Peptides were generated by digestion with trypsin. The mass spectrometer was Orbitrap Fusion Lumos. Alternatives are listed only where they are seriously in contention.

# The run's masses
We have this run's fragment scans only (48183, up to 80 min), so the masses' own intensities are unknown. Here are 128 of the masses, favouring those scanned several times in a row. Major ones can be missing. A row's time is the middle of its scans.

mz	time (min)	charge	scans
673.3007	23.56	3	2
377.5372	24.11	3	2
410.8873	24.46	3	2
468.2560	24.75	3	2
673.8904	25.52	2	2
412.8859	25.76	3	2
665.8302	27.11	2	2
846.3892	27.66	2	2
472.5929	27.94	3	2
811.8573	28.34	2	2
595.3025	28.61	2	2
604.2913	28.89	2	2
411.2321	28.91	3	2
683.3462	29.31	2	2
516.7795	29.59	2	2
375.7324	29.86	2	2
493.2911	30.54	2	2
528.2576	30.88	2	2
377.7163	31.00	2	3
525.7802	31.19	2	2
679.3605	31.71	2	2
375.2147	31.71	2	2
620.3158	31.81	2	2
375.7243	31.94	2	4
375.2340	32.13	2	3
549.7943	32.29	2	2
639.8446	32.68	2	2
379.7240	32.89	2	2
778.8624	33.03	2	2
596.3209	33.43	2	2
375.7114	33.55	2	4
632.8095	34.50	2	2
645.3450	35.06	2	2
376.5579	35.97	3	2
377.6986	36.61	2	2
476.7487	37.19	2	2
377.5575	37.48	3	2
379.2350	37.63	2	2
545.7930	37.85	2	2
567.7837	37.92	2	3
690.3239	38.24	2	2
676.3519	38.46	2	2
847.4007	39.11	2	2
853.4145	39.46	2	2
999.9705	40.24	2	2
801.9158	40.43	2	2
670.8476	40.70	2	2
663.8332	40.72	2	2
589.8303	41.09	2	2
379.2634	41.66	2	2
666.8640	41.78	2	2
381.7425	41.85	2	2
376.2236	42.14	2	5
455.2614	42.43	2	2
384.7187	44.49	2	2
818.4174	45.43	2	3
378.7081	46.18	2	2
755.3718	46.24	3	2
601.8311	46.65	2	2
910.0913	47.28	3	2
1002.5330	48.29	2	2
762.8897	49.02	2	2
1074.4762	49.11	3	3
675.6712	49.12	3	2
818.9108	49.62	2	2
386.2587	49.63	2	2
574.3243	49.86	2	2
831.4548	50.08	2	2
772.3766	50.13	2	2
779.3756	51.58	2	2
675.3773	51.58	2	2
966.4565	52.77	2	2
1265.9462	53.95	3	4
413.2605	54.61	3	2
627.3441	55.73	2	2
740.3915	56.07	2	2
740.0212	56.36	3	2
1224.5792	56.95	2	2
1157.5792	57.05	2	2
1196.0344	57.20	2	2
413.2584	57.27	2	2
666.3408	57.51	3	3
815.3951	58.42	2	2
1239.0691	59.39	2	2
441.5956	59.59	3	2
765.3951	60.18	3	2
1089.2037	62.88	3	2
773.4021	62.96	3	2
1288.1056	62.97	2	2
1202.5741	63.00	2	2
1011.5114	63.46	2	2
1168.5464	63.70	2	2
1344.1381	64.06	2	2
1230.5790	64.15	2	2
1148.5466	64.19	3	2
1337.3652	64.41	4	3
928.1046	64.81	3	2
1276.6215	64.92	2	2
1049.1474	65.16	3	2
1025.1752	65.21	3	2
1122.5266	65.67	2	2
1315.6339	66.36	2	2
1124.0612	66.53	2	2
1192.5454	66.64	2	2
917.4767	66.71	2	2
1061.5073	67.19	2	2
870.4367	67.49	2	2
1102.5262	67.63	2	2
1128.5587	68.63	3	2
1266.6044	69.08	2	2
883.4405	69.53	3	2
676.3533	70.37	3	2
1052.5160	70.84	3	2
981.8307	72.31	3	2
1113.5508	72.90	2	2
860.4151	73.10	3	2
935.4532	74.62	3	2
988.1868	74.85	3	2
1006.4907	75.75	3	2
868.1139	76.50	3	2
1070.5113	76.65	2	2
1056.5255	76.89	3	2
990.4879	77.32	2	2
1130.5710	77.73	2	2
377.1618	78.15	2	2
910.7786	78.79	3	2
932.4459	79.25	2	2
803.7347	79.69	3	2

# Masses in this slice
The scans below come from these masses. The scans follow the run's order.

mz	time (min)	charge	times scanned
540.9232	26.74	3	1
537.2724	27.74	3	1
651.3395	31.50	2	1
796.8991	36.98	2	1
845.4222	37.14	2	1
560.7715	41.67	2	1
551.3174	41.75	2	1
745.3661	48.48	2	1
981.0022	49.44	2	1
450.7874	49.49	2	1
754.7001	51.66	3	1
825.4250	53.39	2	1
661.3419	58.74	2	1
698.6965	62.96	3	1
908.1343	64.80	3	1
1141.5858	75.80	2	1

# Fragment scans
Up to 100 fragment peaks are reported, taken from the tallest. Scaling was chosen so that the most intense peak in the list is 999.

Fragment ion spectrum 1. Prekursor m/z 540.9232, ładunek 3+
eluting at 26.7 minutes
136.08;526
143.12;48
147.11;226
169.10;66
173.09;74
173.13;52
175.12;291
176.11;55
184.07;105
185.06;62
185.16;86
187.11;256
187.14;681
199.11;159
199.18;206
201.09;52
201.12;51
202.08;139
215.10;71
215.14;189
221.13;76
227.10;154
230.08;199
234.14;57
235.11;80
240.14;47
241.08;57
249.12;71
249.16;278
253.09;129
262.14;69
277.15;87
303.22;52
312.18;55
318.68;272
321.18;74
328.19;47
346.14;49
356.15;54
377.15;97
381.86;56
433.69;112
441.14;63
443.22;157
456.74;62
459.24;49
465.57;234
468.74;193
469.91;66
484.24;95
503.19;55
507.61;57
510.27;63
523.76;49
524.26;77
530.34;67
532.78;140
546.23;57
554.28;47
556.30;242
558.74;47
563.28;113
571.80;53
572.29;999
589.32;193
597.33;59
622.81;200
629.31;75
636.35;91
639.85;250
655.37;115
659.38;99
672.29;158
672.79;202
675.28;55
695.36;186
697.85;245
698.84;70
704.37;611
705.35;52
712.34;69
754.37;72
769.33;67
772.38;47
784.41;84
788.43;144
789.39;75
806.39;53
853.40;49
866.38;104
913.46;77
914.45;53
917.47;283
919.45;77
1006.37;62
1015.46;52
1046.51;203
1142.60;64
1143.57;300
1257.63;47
Call: NDFTPEEEEQVRK, 99%
Assigned peaks: 572.29 is y9^2; 1143.57 is y9; 917.47 is y7; 147.11 is y1; 1046.51 is y8; 622.81 is y10^2; 230.08 is b2; 788.43 is y6; 202.08 is a2; 563.28 is y9-H2O^2; 659.38 is y5; 377.15 is b3; 530.34 is y4; 356.15 is internal PEE; 303.22 is y2; 459.24 is y7^2; 523.76 is y8^2

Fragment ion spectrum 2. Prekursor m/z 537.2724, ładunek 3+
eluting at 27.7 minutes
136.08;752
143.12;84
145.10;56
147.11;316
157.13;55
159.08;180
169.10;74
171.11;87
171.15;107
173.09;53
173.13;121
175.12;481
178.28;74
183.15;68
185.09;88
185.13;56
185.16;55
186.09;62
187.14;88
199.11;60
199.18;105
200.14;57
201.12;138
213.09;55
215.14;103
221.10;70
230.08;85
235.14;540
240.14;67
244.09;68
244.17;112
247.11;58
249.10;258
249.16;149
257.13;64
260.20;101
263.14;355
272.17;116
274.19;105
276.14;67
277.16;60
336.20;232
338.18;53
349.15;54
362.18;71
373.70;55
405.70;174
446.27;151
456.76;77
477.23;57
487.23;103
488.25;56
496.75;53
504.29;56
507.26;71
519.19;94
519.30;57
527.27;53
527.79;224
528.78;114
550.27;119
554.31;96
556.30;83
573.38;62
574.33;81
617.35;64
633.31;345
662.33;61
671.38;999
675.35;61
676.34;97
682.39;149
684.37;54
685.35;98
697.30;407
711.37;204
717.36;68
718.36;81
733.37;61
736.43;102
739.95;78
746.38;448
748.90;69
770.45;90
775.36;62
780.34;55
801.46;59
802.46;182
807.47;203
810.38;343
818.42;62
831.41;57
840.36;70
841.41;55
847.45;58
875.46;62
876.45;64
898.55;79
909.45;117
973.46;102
Call: SAQDYM(ox)KVPQGTIR, 99%
Assigned peaks: 671.38 is y6; 136.08 is immonium Y; 175.12 is y1; 336.20 is y6^2; 159.08 is b2; 446.27 is y4; 770.45 is y7; 574.33 is y5; 718.36 is b13^2; 898.55 is y8; 840.36 is b7; 717.36 is y12-H2O^2; 662.33 is y11^2

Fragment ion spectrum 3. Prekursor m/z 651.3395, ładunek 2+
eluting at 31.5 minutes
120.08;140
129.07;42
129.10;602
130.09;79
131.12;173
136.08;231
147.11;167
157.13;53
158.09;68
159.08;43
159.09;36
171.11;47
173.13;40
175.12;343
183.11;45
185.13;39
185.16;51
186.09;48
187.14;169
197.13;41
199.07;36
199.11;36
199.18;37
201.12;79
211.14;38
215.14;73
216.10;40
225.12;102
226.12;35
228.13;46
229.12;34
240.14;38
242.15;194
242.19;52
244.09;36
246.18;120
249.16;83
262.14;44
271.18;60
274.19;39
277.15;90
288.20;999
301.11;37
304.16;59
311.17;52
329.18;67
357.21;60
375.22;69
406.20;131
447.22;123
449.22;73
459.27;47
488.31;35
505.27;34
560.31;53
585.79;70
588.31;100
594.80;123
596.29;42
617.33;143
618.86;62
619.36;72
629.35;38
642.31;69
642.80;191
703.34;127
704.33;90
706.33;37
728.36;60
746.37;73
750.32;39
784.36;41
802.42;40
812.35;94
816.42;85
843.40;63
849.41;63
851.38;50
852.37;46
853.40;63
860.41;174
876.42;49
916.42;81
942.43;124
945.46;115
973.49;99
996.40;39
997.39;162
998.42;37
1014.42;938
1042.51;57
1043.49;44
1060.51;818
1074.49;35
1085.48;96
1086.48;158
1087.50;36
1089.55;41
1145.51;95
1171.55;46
Call: LKN(deam)ELDELNGR, 98%
Assigned peaks: 175.12 is y1; 703.34 is y6; 594.80 is y10^2; 945.46 is y8; 588.31 is y5; 816.42 is y7; 585.79 is y10-H2O^2; 158.09 is y1-NH3; 357.21 is b3; 242.19 is b2; 459.27 is y4; 1171.55 is y10-NH3

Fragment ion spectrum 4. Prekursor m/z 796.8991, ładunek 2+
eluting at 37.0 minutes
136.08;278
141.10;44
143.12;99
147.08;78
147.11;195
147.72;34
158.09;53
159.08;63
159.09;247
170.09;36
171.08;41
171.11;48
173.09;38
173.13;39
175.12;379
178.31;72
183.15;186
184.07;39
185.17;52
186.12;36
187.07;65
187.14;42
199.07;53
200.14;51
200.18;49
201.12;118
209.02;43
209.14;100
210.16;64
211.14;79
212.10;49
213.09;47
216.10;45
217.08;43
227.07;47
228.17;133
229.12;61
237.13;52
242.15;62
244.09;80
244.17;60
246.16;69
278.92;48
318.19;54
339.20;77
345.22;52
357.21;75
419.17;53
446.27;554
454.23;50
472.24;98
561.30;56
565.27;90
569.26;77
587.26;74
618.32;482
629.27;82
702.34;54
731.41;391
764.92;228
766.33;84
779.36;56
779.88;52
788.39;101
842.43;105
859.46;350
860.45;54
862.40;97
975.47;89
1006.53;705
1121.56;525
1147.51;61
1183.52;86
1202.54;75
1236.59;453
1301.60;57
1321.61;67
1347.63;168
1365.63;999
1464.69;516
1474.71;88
Call: unassigned

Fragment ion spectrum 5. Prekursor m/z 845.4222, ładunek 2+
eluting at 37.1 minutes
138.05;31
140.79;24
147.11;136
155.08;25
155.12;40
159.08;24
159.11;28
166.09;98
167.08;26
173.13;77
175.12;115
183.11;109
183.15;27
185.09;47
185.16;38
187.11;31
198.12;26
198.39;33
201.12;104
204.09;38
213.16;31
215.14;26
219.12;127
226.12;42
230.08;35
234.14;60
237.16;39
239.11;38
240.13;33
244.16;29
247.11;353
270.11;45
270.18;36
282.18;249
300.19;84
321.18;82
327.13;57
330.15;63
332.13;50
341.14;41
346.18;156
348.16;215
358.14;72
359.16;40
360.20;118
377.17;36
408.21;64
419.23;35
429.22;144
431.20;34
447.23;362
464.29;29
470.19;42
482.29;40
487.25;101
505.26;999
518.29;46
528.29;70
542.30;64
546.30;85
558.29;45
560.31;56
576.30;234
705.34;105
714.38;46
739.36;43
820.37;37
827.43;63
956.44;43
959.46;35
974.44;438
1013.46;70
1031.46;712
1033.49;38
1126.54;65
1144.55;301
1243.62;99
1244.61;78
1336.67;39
Call: VTVM(ox)VLGPGDEAPSSSK, 99%
Assigned peaks: 505.26 is y5; 1031.46 is y11; 974.44 is y10; 447.23 is b4; 247.11 is internal VM(ox); 1144.55 is y12; 282.18 is b3-H2O; 576.30 is y6; 348.16 is internal TVM(ox); 346.18 is internal VM(ox)V; 429.22 is b4-H2O; 147.11 is y1; 219.12 is internal VM(ox)-CO; 360.20 is internal M(ox)VL; 183.11 is b2-H2O; 705.34 is y7; 201.12 is b2; 487.25 is y5-H2O; 1243.62 is y13; 546.30 is b5; 300.19 is b3; 321.18 is y3; 173.13 is a2; 1013.46 is y11-H2O; 528.29 is b5-H2O; 1126.54 is y12-H2O; 408.21 is y4; 330.15 is internal TVM(ox)-H2O; 234.14 is y2; 327.13 is internal GPGD; 185.09 is internal PS; 270.11 is internal PGD; 558.29 is y6-H2O; 956.44 is y10-H2O; 359.16 is internal PSSS; 185.16 is internal VL-CO; 820.37 is y8; 270.18 is internal VLG; 419.23 is a4; 213.16 is internal VL; 167.08 is internal PS-H2O; 155.08 is internal GP

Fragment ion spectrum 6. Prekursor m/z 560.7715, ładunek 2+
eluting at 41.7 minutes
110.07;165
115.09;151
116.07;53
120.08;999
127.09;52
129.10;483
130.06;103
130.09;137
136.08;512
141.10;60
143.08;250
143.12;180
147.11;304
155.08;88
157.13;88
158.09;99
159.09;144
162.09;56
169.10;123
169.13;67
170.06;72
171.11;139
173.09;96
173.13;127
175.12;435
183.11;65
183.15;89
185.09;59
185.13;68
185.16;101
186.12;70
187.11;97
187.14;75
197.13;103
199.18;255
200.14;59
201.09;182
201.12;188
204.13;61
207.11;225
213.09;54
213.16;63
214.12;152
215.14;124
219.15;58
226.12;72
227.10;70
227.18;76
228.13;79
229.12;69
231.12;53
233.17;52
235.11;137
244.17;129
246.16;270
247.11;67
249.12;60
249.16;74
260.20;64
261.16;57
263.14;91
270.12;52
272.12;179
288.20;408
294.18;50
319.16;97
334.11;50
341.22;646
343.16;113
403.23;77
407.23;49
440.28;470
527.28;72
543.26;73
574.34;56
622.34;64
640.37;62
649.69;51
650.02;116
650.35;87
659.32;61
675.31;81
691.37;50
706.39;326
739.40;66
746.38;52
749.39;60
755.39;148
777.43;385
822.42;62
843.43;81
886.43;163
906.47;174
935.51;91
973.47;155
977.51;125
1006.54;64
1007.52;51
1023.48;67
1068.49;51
Call: FSMDLGEPPK, 99%
Assigned peaks: 120.08 is immonium F; 341.22 is y3; 129.10 is y1-H2O; 147.11 is y1; 207.11 is a2; 886.43 is y8; 973.47 is y9; 755.39 is y7; 130.09 is y1-NH3; 235.11 is b2; 244.17 is y2; 527.28 is y5; 640.37 is y6; 334.11 is internal SMD

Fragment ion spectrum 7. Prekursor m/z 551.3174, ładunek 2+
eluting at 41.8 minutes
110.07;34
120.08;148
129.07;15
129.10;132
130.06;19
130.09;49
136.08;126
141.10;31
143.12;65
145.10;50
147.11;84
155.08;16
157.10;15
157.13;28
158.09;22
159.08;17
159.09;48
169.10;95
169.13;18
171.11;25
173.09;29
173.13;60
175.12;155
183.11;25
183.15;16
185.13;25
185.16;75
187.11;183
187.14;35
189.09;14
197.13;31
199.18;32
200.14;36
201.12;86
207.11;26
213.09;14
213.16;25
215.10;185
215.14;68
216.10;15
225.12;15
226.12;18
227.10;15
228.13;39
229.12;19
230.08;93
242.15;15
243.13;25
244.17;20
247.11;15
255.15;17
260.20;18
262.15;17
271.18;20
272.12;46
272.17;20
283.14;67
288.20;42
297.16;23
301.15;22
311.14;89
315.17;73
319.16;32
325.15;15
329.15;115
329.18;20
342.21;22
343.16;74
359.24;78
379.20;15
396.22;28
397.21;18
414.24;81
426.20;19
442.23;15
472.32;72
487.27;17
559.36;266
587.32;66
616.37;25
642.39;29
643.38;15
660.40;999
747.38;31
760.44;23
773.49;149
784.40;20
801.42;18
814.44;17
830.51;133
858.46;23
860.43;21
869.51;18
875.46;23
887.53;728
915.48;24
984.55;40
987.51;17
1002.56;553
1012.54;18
Call: VDGGITSIALR, 99%
Assigned peaks: 660.40 is y6; 887.53 is y9; 1002.56 is y10; 559.36 is y5; 215.10 is b2; 187.11 is a2; 175.12 is y1; 773.49 is y7; 830.51 is y8; 329.15 is b4; 230.08 is internal DGG; 311.14 is b4-H2O; 201.12 is internal SI; 414.24 is a5; 359.24 is y3; 343.16 is internal DGGI; 472.32 is y4; 215.14 is internal IT; 143.12 is internal GI-CO; 173.13 is internal SI-CO; 272.12 is b3; 288.20 is y2; 984.55 is y10-H2O; 228.13 is internal GGI; 187.14 is internal IT-CO; 197.13 is internal IT-H2O; 642.39 is y6-H2O; 157.13 is internal IA-CO; 171.11 is internal GI; 183.11 is internal SI-H2O; 185.13 is internal IA; 342.21 is y3-NH3; 158.09 is y1-NH3; 301.15 is a4; 329.18 is internal GGIT; 271.18 is y2-NH3; 869.51 is y9-H2O; 442.23 is b5; 643.38 is y6-NH3; 189.09 is internal TS

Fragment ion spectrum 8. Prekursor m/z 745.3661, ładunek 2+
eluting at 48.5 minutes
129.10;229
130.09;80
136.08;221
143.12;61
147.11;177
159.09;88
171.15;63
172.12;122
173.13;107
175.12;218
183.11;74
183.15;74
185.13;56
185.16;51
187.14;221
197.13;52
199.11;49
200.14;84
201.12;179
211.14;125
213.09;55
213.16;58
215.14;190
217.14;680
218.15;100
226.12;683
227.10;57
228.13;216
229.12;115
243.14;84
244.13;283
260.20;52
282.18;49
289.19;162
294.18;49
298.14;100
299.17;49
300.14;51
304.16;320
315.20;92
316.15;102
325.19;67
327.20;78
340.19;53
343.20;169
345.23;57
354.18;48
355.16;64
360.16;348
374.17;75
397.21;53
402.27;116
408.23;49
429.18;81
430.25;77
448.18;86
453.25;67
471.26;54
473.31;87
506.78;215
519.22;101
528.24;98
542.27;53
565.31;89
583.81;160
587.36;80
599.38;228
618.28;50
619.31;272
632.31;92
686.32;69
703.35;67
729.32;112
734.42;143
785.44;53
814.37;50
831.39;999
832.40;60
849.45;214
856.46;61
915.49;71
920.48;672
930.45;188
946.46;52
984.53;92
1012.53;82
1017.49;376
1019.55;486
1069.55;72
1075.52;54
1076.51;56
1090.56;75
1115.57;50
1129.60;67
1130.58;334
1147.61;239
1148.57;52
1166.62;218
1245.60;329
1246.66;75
Call: MIN(deam)LSVPDTVDER, 99%
Assigned peaks: 831.39 is y7; 217.14 is a2; 1017.49 is y9; 360.16 is b3; 1130.58 is y10; 1245.60 is y11; 304.16 is y2; 619.31 is y5; 175.12 is y1; 930.45 is y8; 316.15 is internal N(deam)LS; 298.14 is internal N(deam)LS-H2O; 542.27 is b5-H2O; 814.37 is y7-NH3

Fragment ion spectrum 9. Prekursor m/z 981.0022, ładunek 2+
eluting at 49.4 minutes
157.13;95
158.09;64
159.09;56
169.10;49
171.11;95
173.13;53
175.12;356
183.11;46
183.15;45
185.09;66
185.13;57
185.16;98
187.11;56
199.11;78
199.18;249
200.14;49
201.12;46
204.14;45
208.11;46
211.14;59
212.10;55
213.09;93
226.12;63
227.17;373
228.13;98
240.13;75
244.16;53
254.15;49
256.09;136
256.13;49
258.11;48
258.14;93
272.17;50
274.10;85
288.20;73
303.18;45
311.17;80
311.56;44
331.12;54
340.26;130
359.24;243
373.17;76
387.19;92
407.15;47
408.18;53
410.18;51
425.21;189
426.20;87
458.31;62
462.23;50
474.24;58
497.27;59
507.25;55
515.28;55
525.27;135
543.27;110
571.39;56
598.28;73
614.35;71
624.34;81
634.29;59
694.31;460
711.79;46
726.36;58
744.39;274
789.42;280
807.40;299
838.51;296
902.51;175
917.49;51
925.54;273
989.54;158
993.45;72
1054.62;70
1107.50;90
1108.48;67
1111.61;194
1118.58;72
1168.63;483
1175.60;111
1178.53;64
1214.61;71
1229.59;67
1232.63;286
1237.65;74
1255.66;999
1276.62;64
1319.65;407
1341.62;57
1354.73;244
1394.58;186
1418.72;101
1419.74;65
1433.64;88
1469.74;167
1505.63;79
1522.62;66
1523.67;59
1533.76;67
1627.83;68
Call: VGLGTDVSGGESPSM(ox)LVAIR, 99%
Assigned peaks: 1255.66 is y13-CH4SO; 1168.63 is y12-CH4SO; 1319.65 is y13; 175.12 is y1; 838.51 is y8-CH4SO; 1232.63 is y12; 925.54 is y9-CH4SO; 1354.73 is y14-CH4SO; 359.24 is y3; 1111.61 is y11-CH4SO; 902.51 is y8; 1469.74 is y15-CH4SO; 989.54 is y9; 256.09 is internal GTD-H2O; 525.27 is b6-H2O; 1175.60 is y11; 543.27 is b6; 1418.72 is y14; 228.13 is internal GLG; 387.19 is internal LGTD; 274.10 is internal GTD; 624.34 is b7-H2O; 373.17 is internal GTDV; 288.20 is y2; 1118.58 is y10; 1214.61 is y12-H2O; 1627.83 is y17-CH4SO; 1533.76 is y15; 158.09 is y1-NH3; 458.31 is y4; 571.39 is y5; 331.12 is internal SGGE

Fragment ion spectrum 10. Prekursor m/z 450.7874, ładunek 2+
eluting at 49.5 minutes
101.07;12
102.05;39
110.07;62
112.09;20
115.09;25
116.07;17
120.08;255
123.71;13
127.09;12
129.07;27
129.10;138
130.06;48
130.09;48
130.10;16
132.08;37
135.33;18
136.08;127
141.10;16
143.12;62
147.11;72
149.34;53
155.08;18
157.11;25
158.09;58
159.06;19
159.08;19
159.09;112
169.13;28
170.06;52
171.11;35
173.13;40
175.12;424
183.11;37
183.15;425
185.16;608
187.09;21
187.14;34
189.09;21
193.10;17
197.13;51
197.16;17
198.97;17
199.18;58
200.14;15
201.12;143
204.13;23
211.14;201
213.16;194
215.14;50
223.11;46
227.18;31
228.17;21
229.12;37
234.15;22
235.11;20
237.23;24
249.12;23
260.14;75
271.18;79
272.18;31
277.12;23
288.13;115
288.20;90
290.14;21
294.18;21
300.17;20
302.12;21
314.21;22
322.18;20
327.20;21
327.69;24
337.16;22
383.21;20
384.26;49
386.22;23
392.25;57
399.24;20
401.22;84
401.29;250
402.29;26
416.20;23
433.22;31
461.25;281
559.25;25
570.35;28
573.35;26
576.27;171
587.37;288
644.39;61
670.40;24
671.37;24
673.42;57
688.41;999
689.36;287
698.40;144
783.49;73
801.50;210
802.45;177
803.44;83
Call: VLTWLIR, 95%
Assigned peaks: 688.41 is y5; 185.16 is a2; 175.12 is y1; 587.37 is y4; 401.29 is y3; 801.50 is y6; 213.16 is b2; 288.13 is internal TW; 159.09 is immonium W; 288.20 is y2; 401.22 is internal LTW; 271.18 is y2-NH3; 260.14 is internal TW-CO; 783.49 is y6-H2O; 199.18 is internal LI-CO; 158.09 is y1-NH3; 392.25 is y6-H2O^2; 197.13 is internal LT-H2O; 215.14 is internal LT; 384.26 is y3-NH3; 187.14 is internal LT-CO; 227.18 is internal LI; 272.18 is internal WL-CO; 570.35 is y4-NH3; 157.11 is y1-H2O; 670.40 is y5-H2O; 314.21 is b3; 294.18 is y4^2; 112.09 is immonium R-NH3; 383.21 is internal LTW-H2O; 300.17 is internal WL

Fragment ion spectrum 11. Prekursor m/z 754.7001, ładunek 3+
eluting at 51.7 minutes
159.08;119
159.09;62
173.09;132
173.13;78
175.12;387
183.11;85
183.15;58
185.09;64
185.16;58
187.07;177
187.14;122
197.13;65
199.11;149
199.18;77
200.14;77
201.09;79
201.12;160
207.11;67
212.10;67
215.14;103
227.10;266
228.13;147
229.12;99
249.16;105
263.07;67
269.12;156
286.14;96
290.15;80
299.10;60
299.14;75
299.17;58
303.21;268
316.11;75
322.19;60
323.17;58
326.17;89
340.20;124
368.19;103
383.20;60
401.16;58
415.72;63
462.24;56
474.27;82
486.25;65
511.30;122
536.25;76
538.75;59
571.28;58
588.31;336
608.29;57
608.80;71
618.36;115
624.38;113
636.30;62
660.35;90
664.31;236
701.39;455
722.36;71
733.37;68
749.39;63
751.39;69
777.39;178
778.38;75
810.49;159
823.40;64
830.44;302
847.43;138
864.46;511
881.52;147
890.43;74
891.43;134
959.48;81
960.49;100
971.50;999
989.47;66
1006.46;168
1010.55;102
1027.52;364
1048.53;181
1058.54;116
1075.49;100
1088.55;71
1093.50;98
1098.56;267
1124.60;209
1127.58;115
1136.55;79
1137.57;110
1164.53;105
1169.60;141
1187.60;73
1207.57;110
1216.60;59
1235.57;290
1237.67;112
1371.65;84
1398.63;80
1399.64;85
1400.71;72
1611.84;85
Call: SREYQLNDSAAYYLNALDR, 99%
Assigned peaks: 864.46 is y7; 701.39 is y6; 175.12 is y1; 1027.52 is y8; 588.31 is y5; 1235.57 is b11; 1098.56 is y9; 664.31 is b5; 777.39 is b6; 1006.46 is b8; 1169.60 is y10; 847.43 is y7-NH3; 891.43 is b7; 1207.57 is a11; 1164.53 is b10; 1075.49 is b9-H2O; 1093.50 is b9; 286.14 is y5-NH3^2; 1399.64 is b12 isotope; 1371.65 is y12; 474.27 is y4; 290.15 is y2; 1398.63 is b12; 536.25 is b4; 571.28 is y5-NH3; 299.17 is internal LNA

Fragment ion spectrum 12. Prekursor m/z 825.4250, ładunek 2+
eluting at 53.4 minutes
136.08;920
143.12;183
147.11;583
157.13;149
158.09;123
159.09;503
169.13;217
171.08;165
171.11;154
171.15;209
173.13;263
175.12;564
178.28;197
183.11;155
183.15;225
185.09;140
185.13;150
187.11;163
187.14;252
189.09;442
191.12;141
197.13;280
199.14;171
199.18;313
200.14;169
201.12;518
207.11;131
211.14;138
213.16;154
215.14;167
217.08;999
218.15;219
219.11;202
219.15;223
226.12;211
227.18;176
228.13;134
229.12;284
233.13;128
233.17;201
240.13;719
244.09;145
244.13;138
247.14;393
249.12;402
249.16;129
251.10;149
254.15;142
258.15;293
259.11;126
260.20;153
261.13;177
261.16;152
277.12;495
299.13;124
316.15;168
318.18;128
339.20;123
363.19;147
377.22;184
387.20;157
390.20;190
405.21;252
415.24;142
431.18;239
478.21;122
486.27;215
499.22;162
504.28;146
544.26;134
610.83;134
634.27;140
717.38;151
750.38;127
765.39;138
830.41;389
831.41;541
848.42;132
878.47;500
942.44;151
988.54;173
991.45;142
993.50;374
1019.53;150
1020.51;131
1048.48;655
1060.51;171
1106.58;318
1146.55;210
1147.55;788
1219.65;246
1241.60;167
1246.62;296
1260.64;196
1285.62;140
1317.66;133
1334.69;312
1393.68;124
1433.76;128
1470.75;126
Call: SEVDLLDIRDEFAK, 99%
Assigned peaks: 217.08 is b2; 147.11 is y1; 201.12 is y2-NH3; 878.47 is y7; 189.09 is a2; 993.50 is y8; 1106.58 is y9; 1334.69 is y11; 1219.65 is y10; 431.18 is b4; 218.15 is y2; 200.14 is y2-H2O; 316.15 is b3; 717.38 is y12^2; 1285.62 is b11; 765.39 is y6; 544.26 is b5; 1317.66 is y11-NH3; 1433.76 is y12

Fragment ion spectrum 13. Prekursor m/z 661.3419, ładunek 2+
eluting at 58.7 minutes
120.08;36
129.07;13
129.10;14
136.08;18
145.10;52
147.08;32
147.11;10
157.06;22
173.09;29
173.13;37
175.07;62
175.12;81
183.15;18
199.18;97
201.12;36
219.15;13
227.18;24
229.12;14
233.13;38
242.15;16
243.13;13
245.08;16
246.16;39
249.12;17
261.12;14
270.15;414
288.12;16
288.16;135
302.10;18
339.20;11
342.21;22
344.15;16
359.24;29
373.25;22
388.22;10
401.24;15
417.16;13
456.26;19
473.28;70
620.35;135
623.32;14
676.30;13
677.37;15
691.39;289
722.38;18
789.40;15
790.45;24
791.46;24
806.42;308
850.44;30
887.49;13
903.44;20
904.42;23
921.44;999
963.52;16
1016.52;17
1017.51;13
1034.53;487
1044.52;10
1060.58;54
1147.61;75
Call: SSLIDDAFNLAR, 99%
Assigned peaks: 921.44 is y8; 1034.53 is y9; 270.15 is b3-H2O; 806.42 is y7; 691.39 is y6; 620.35 is y5; 288.16 is b3; 199.18 is internal LI-CO; 175.12 is y1; 1147.61 is y10; 473.28 is y4; 175.07 is b2; 246.16 is y2; 173.13 is internal SL-CO; 120.08 is immonium F; 201.12 is internal SL; 147.08 is a2; 359.24 is y3; 227.18 is internal LI; 904.42 is y8-NH3; 373.25 is a4; 157.06 is b2-H2O; 903.44 is y8-H2O; 456.26 is y4-NH3; 302.10 is internal DDA; 1016.52 is y9-H2O; 344.15 is internal IDD; 401.24 is b4; 229.12 is internal ID; 1017.51 is y9-NH3

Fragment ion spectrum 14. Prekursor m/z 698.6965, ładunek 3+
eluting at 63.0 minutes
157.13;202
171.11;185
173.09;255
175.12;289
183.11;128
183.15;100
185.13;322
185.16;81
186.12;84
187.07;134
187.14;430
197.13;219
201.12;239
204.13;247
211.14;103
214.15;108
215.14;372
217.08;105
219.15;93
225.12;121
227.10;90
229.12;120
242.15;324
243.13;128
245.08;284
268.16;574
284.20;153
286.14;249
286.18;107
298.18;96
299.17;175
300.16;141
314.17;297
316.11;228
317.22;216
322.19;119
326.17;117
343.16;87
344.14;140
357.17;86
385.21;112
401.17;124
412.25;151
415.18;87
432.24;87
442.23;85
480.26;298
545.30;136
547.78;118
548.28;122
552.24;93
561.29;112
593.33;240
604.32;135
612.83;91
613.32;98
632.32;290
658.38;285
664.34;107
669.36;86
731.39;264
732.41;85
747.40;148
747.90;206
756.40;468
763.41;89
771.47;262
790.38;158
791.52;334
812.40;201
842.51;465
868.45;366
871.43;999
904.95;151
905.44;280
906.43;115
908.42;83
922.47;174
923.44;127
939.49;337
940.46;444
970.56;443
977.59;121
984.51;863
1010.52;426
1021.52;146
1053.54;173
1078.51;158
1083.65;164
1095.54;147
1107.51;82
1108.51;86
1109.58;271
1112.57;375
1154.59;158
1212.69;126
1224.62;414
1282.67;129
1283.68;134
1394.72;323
Call: ATLADEVGIDVAAHVAEDLGK, 99%
Assigned peaks: 268.16 is b3-H2O; 1010.52 is y10; 1224.62 is y12; 868.45 is y8; 939.49 is y9; 242.15 is internal VAA; 1394.72 is y14; 632.32 is y6; 731.39 is y7; 173.09 is b2; 286.14 is internal EVG; 204.13 is y2; 316.11 is internal ADE; 317.22 is y3; 747.90 is y15^2 isotope; 922.47 is y9-NH3; 904.95 is y18^2; 747.40 is y15^2; 300.16 is internal LAD; 344.14 is internal DEV; 401.17 is internal DEVG; 385.21 is internal VGID; 561.29 is y5; 286.18 is b3; 432.24 is y4; 415.18 is internal ADEV; 357.17 is internal DVAA; 669.36 is y13^2; 186.12 is y2-H2O

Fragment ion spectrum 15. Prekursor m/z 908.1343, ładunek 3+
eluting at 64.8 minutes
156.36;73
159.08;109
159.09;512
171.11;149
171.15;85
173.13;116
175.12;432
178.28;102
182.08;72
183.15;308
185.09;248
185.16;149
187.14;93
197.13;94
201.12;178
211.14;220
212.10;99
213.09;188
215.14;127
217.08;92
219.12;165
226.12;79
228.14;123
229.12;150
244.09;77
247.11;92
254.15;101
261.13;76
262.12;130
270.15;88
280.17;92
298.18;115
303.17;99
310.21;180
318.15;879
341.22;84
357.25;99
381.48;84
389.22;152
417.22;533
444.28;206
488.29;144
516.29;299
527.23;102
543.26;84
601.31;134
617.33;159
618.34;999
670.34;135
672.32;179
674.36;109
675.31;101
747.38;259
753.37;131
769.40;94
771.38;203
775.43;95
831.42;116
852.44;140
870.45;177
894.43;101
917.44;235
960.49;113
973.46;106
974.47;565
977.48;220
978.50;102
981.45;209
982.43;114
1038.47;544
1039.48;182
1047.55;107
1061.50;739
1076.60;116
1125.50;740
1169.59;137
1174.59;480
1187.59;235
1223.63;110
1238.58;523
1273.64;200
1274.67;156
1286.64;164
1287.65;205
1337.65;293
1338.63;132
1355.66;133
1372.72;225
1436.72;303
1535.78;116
Call: GLM(ox)VVTGSESPIVVVLSGSM(ox)EPAFQR, 99%
Assigned peaks: 618.34 is y5; 318.15 is b3; 1125.50 is y10; 1061.50 is y10-CH4SO; 974.47 is y9-CH4SO; 1038.47 is y9; 417.22 is b4; 1238.58 is y11; 1174.59 is y11-CH4SO; 175.12 is y1; 183.15 is internal PI-CO; 1436.72 is y13; 516.29 is b5; 1337.65 is y12; 747.38 is y6; 185.09 is internal SP; 917.44 is y8-CH4SO; 1187.59 is b12; 1372.72 is y13-CH4SO; 211.14 is internal PI; 981.45 is y8; 310.21 is internal PIV; 201.12 is internal VT; 219.12 is internal M(ox)V-CO; 617.33 is b6; 389.22 is a4; 171.11 is b2; 488.29 is a5; 1169.59 is b12-H2O; 601.31 is y5-NH3; 173.13 is internal VT-CO; 1535.78 is y14; 298.18 is internal SPI; 674.36 is b7; 159.08 is internal TG; 254.15 is b3-CH4SO; 303.17 is y2; 217.08 is internal SE; 280.17 is internal SPI-H2O; 247.11 is internal M(ox)V; 261.13 is internal LM(ox)

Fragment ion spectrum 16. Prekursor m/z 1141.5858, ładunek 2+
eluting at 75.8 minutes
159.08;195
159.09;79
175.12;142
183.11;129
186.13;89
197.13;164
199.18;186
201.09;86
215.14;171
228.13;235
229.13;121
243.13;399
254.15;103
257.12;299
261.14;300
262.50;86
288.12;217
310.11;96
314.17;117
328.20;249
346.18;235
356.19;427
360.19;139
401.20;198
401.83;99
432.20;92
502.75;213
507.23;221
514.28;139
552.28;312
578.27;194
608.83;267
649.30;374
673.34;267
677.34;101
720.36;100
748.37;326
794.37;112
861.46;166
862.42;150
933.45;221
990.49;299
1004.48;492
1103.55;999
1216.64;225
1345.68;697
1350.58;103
Call: VGAGAPVYM(ox)AAVLEYLSAEILE, 90%
Assigned peaks: 1103.55 is b12; 1345.68 is b14; 1004.48 is b11; 356.19 is b5; 243.13 is y2-H2O; 649.30 is internal PVYM(ox)AA; 261.14 is y2; 257.12 is internal GAGA; 328.20 is a5; 228.13 is b3; 1216.64 is b13; 933.45 is b10; 507.23 is internal PVYM(ox); 288.12 is internal SAE; 401.20 is internal LSAE; 578.27 is internal PVYM(ox)A; 360.19 is internal PVY; 314.17 is internal AEI

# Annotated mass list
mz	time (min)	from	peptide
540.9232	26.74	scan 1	NDFTPEEEEQVRK
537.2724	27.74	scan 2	SAQDYM(ox)KVPQGTIR
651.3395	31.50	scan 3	LKN(deam)ELDELNGR
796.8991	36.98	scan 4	not assigned
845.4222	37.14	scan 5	VTVM(ox)VLGPGDEAPSSSK
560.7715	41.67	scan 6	FSMDLGEPPK
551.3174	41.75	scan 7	VDGGITSIALR
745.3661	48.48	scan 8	MIN(deam)LSVPDTVDER
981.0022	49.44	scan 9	VGLGTDVSGGESPSM(ox)LVAIR
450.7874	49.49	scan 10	VLTWLIR
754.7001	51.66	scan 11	SREYQLNDSAAYYLNALDR
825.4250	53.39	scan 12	SEVDLLDIRDEFAK
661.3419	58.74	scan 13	SSLIDDAFNLAR
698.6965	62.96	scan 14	ATLADEVGIDVAAHVAEDLGK
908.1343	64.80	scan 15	GLM(ox)VVTGSESPIVVVLSGSM(ox)EPAFQR
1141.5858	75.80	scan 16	VGAGAPVYM(ox)AAVLEYLSAEILE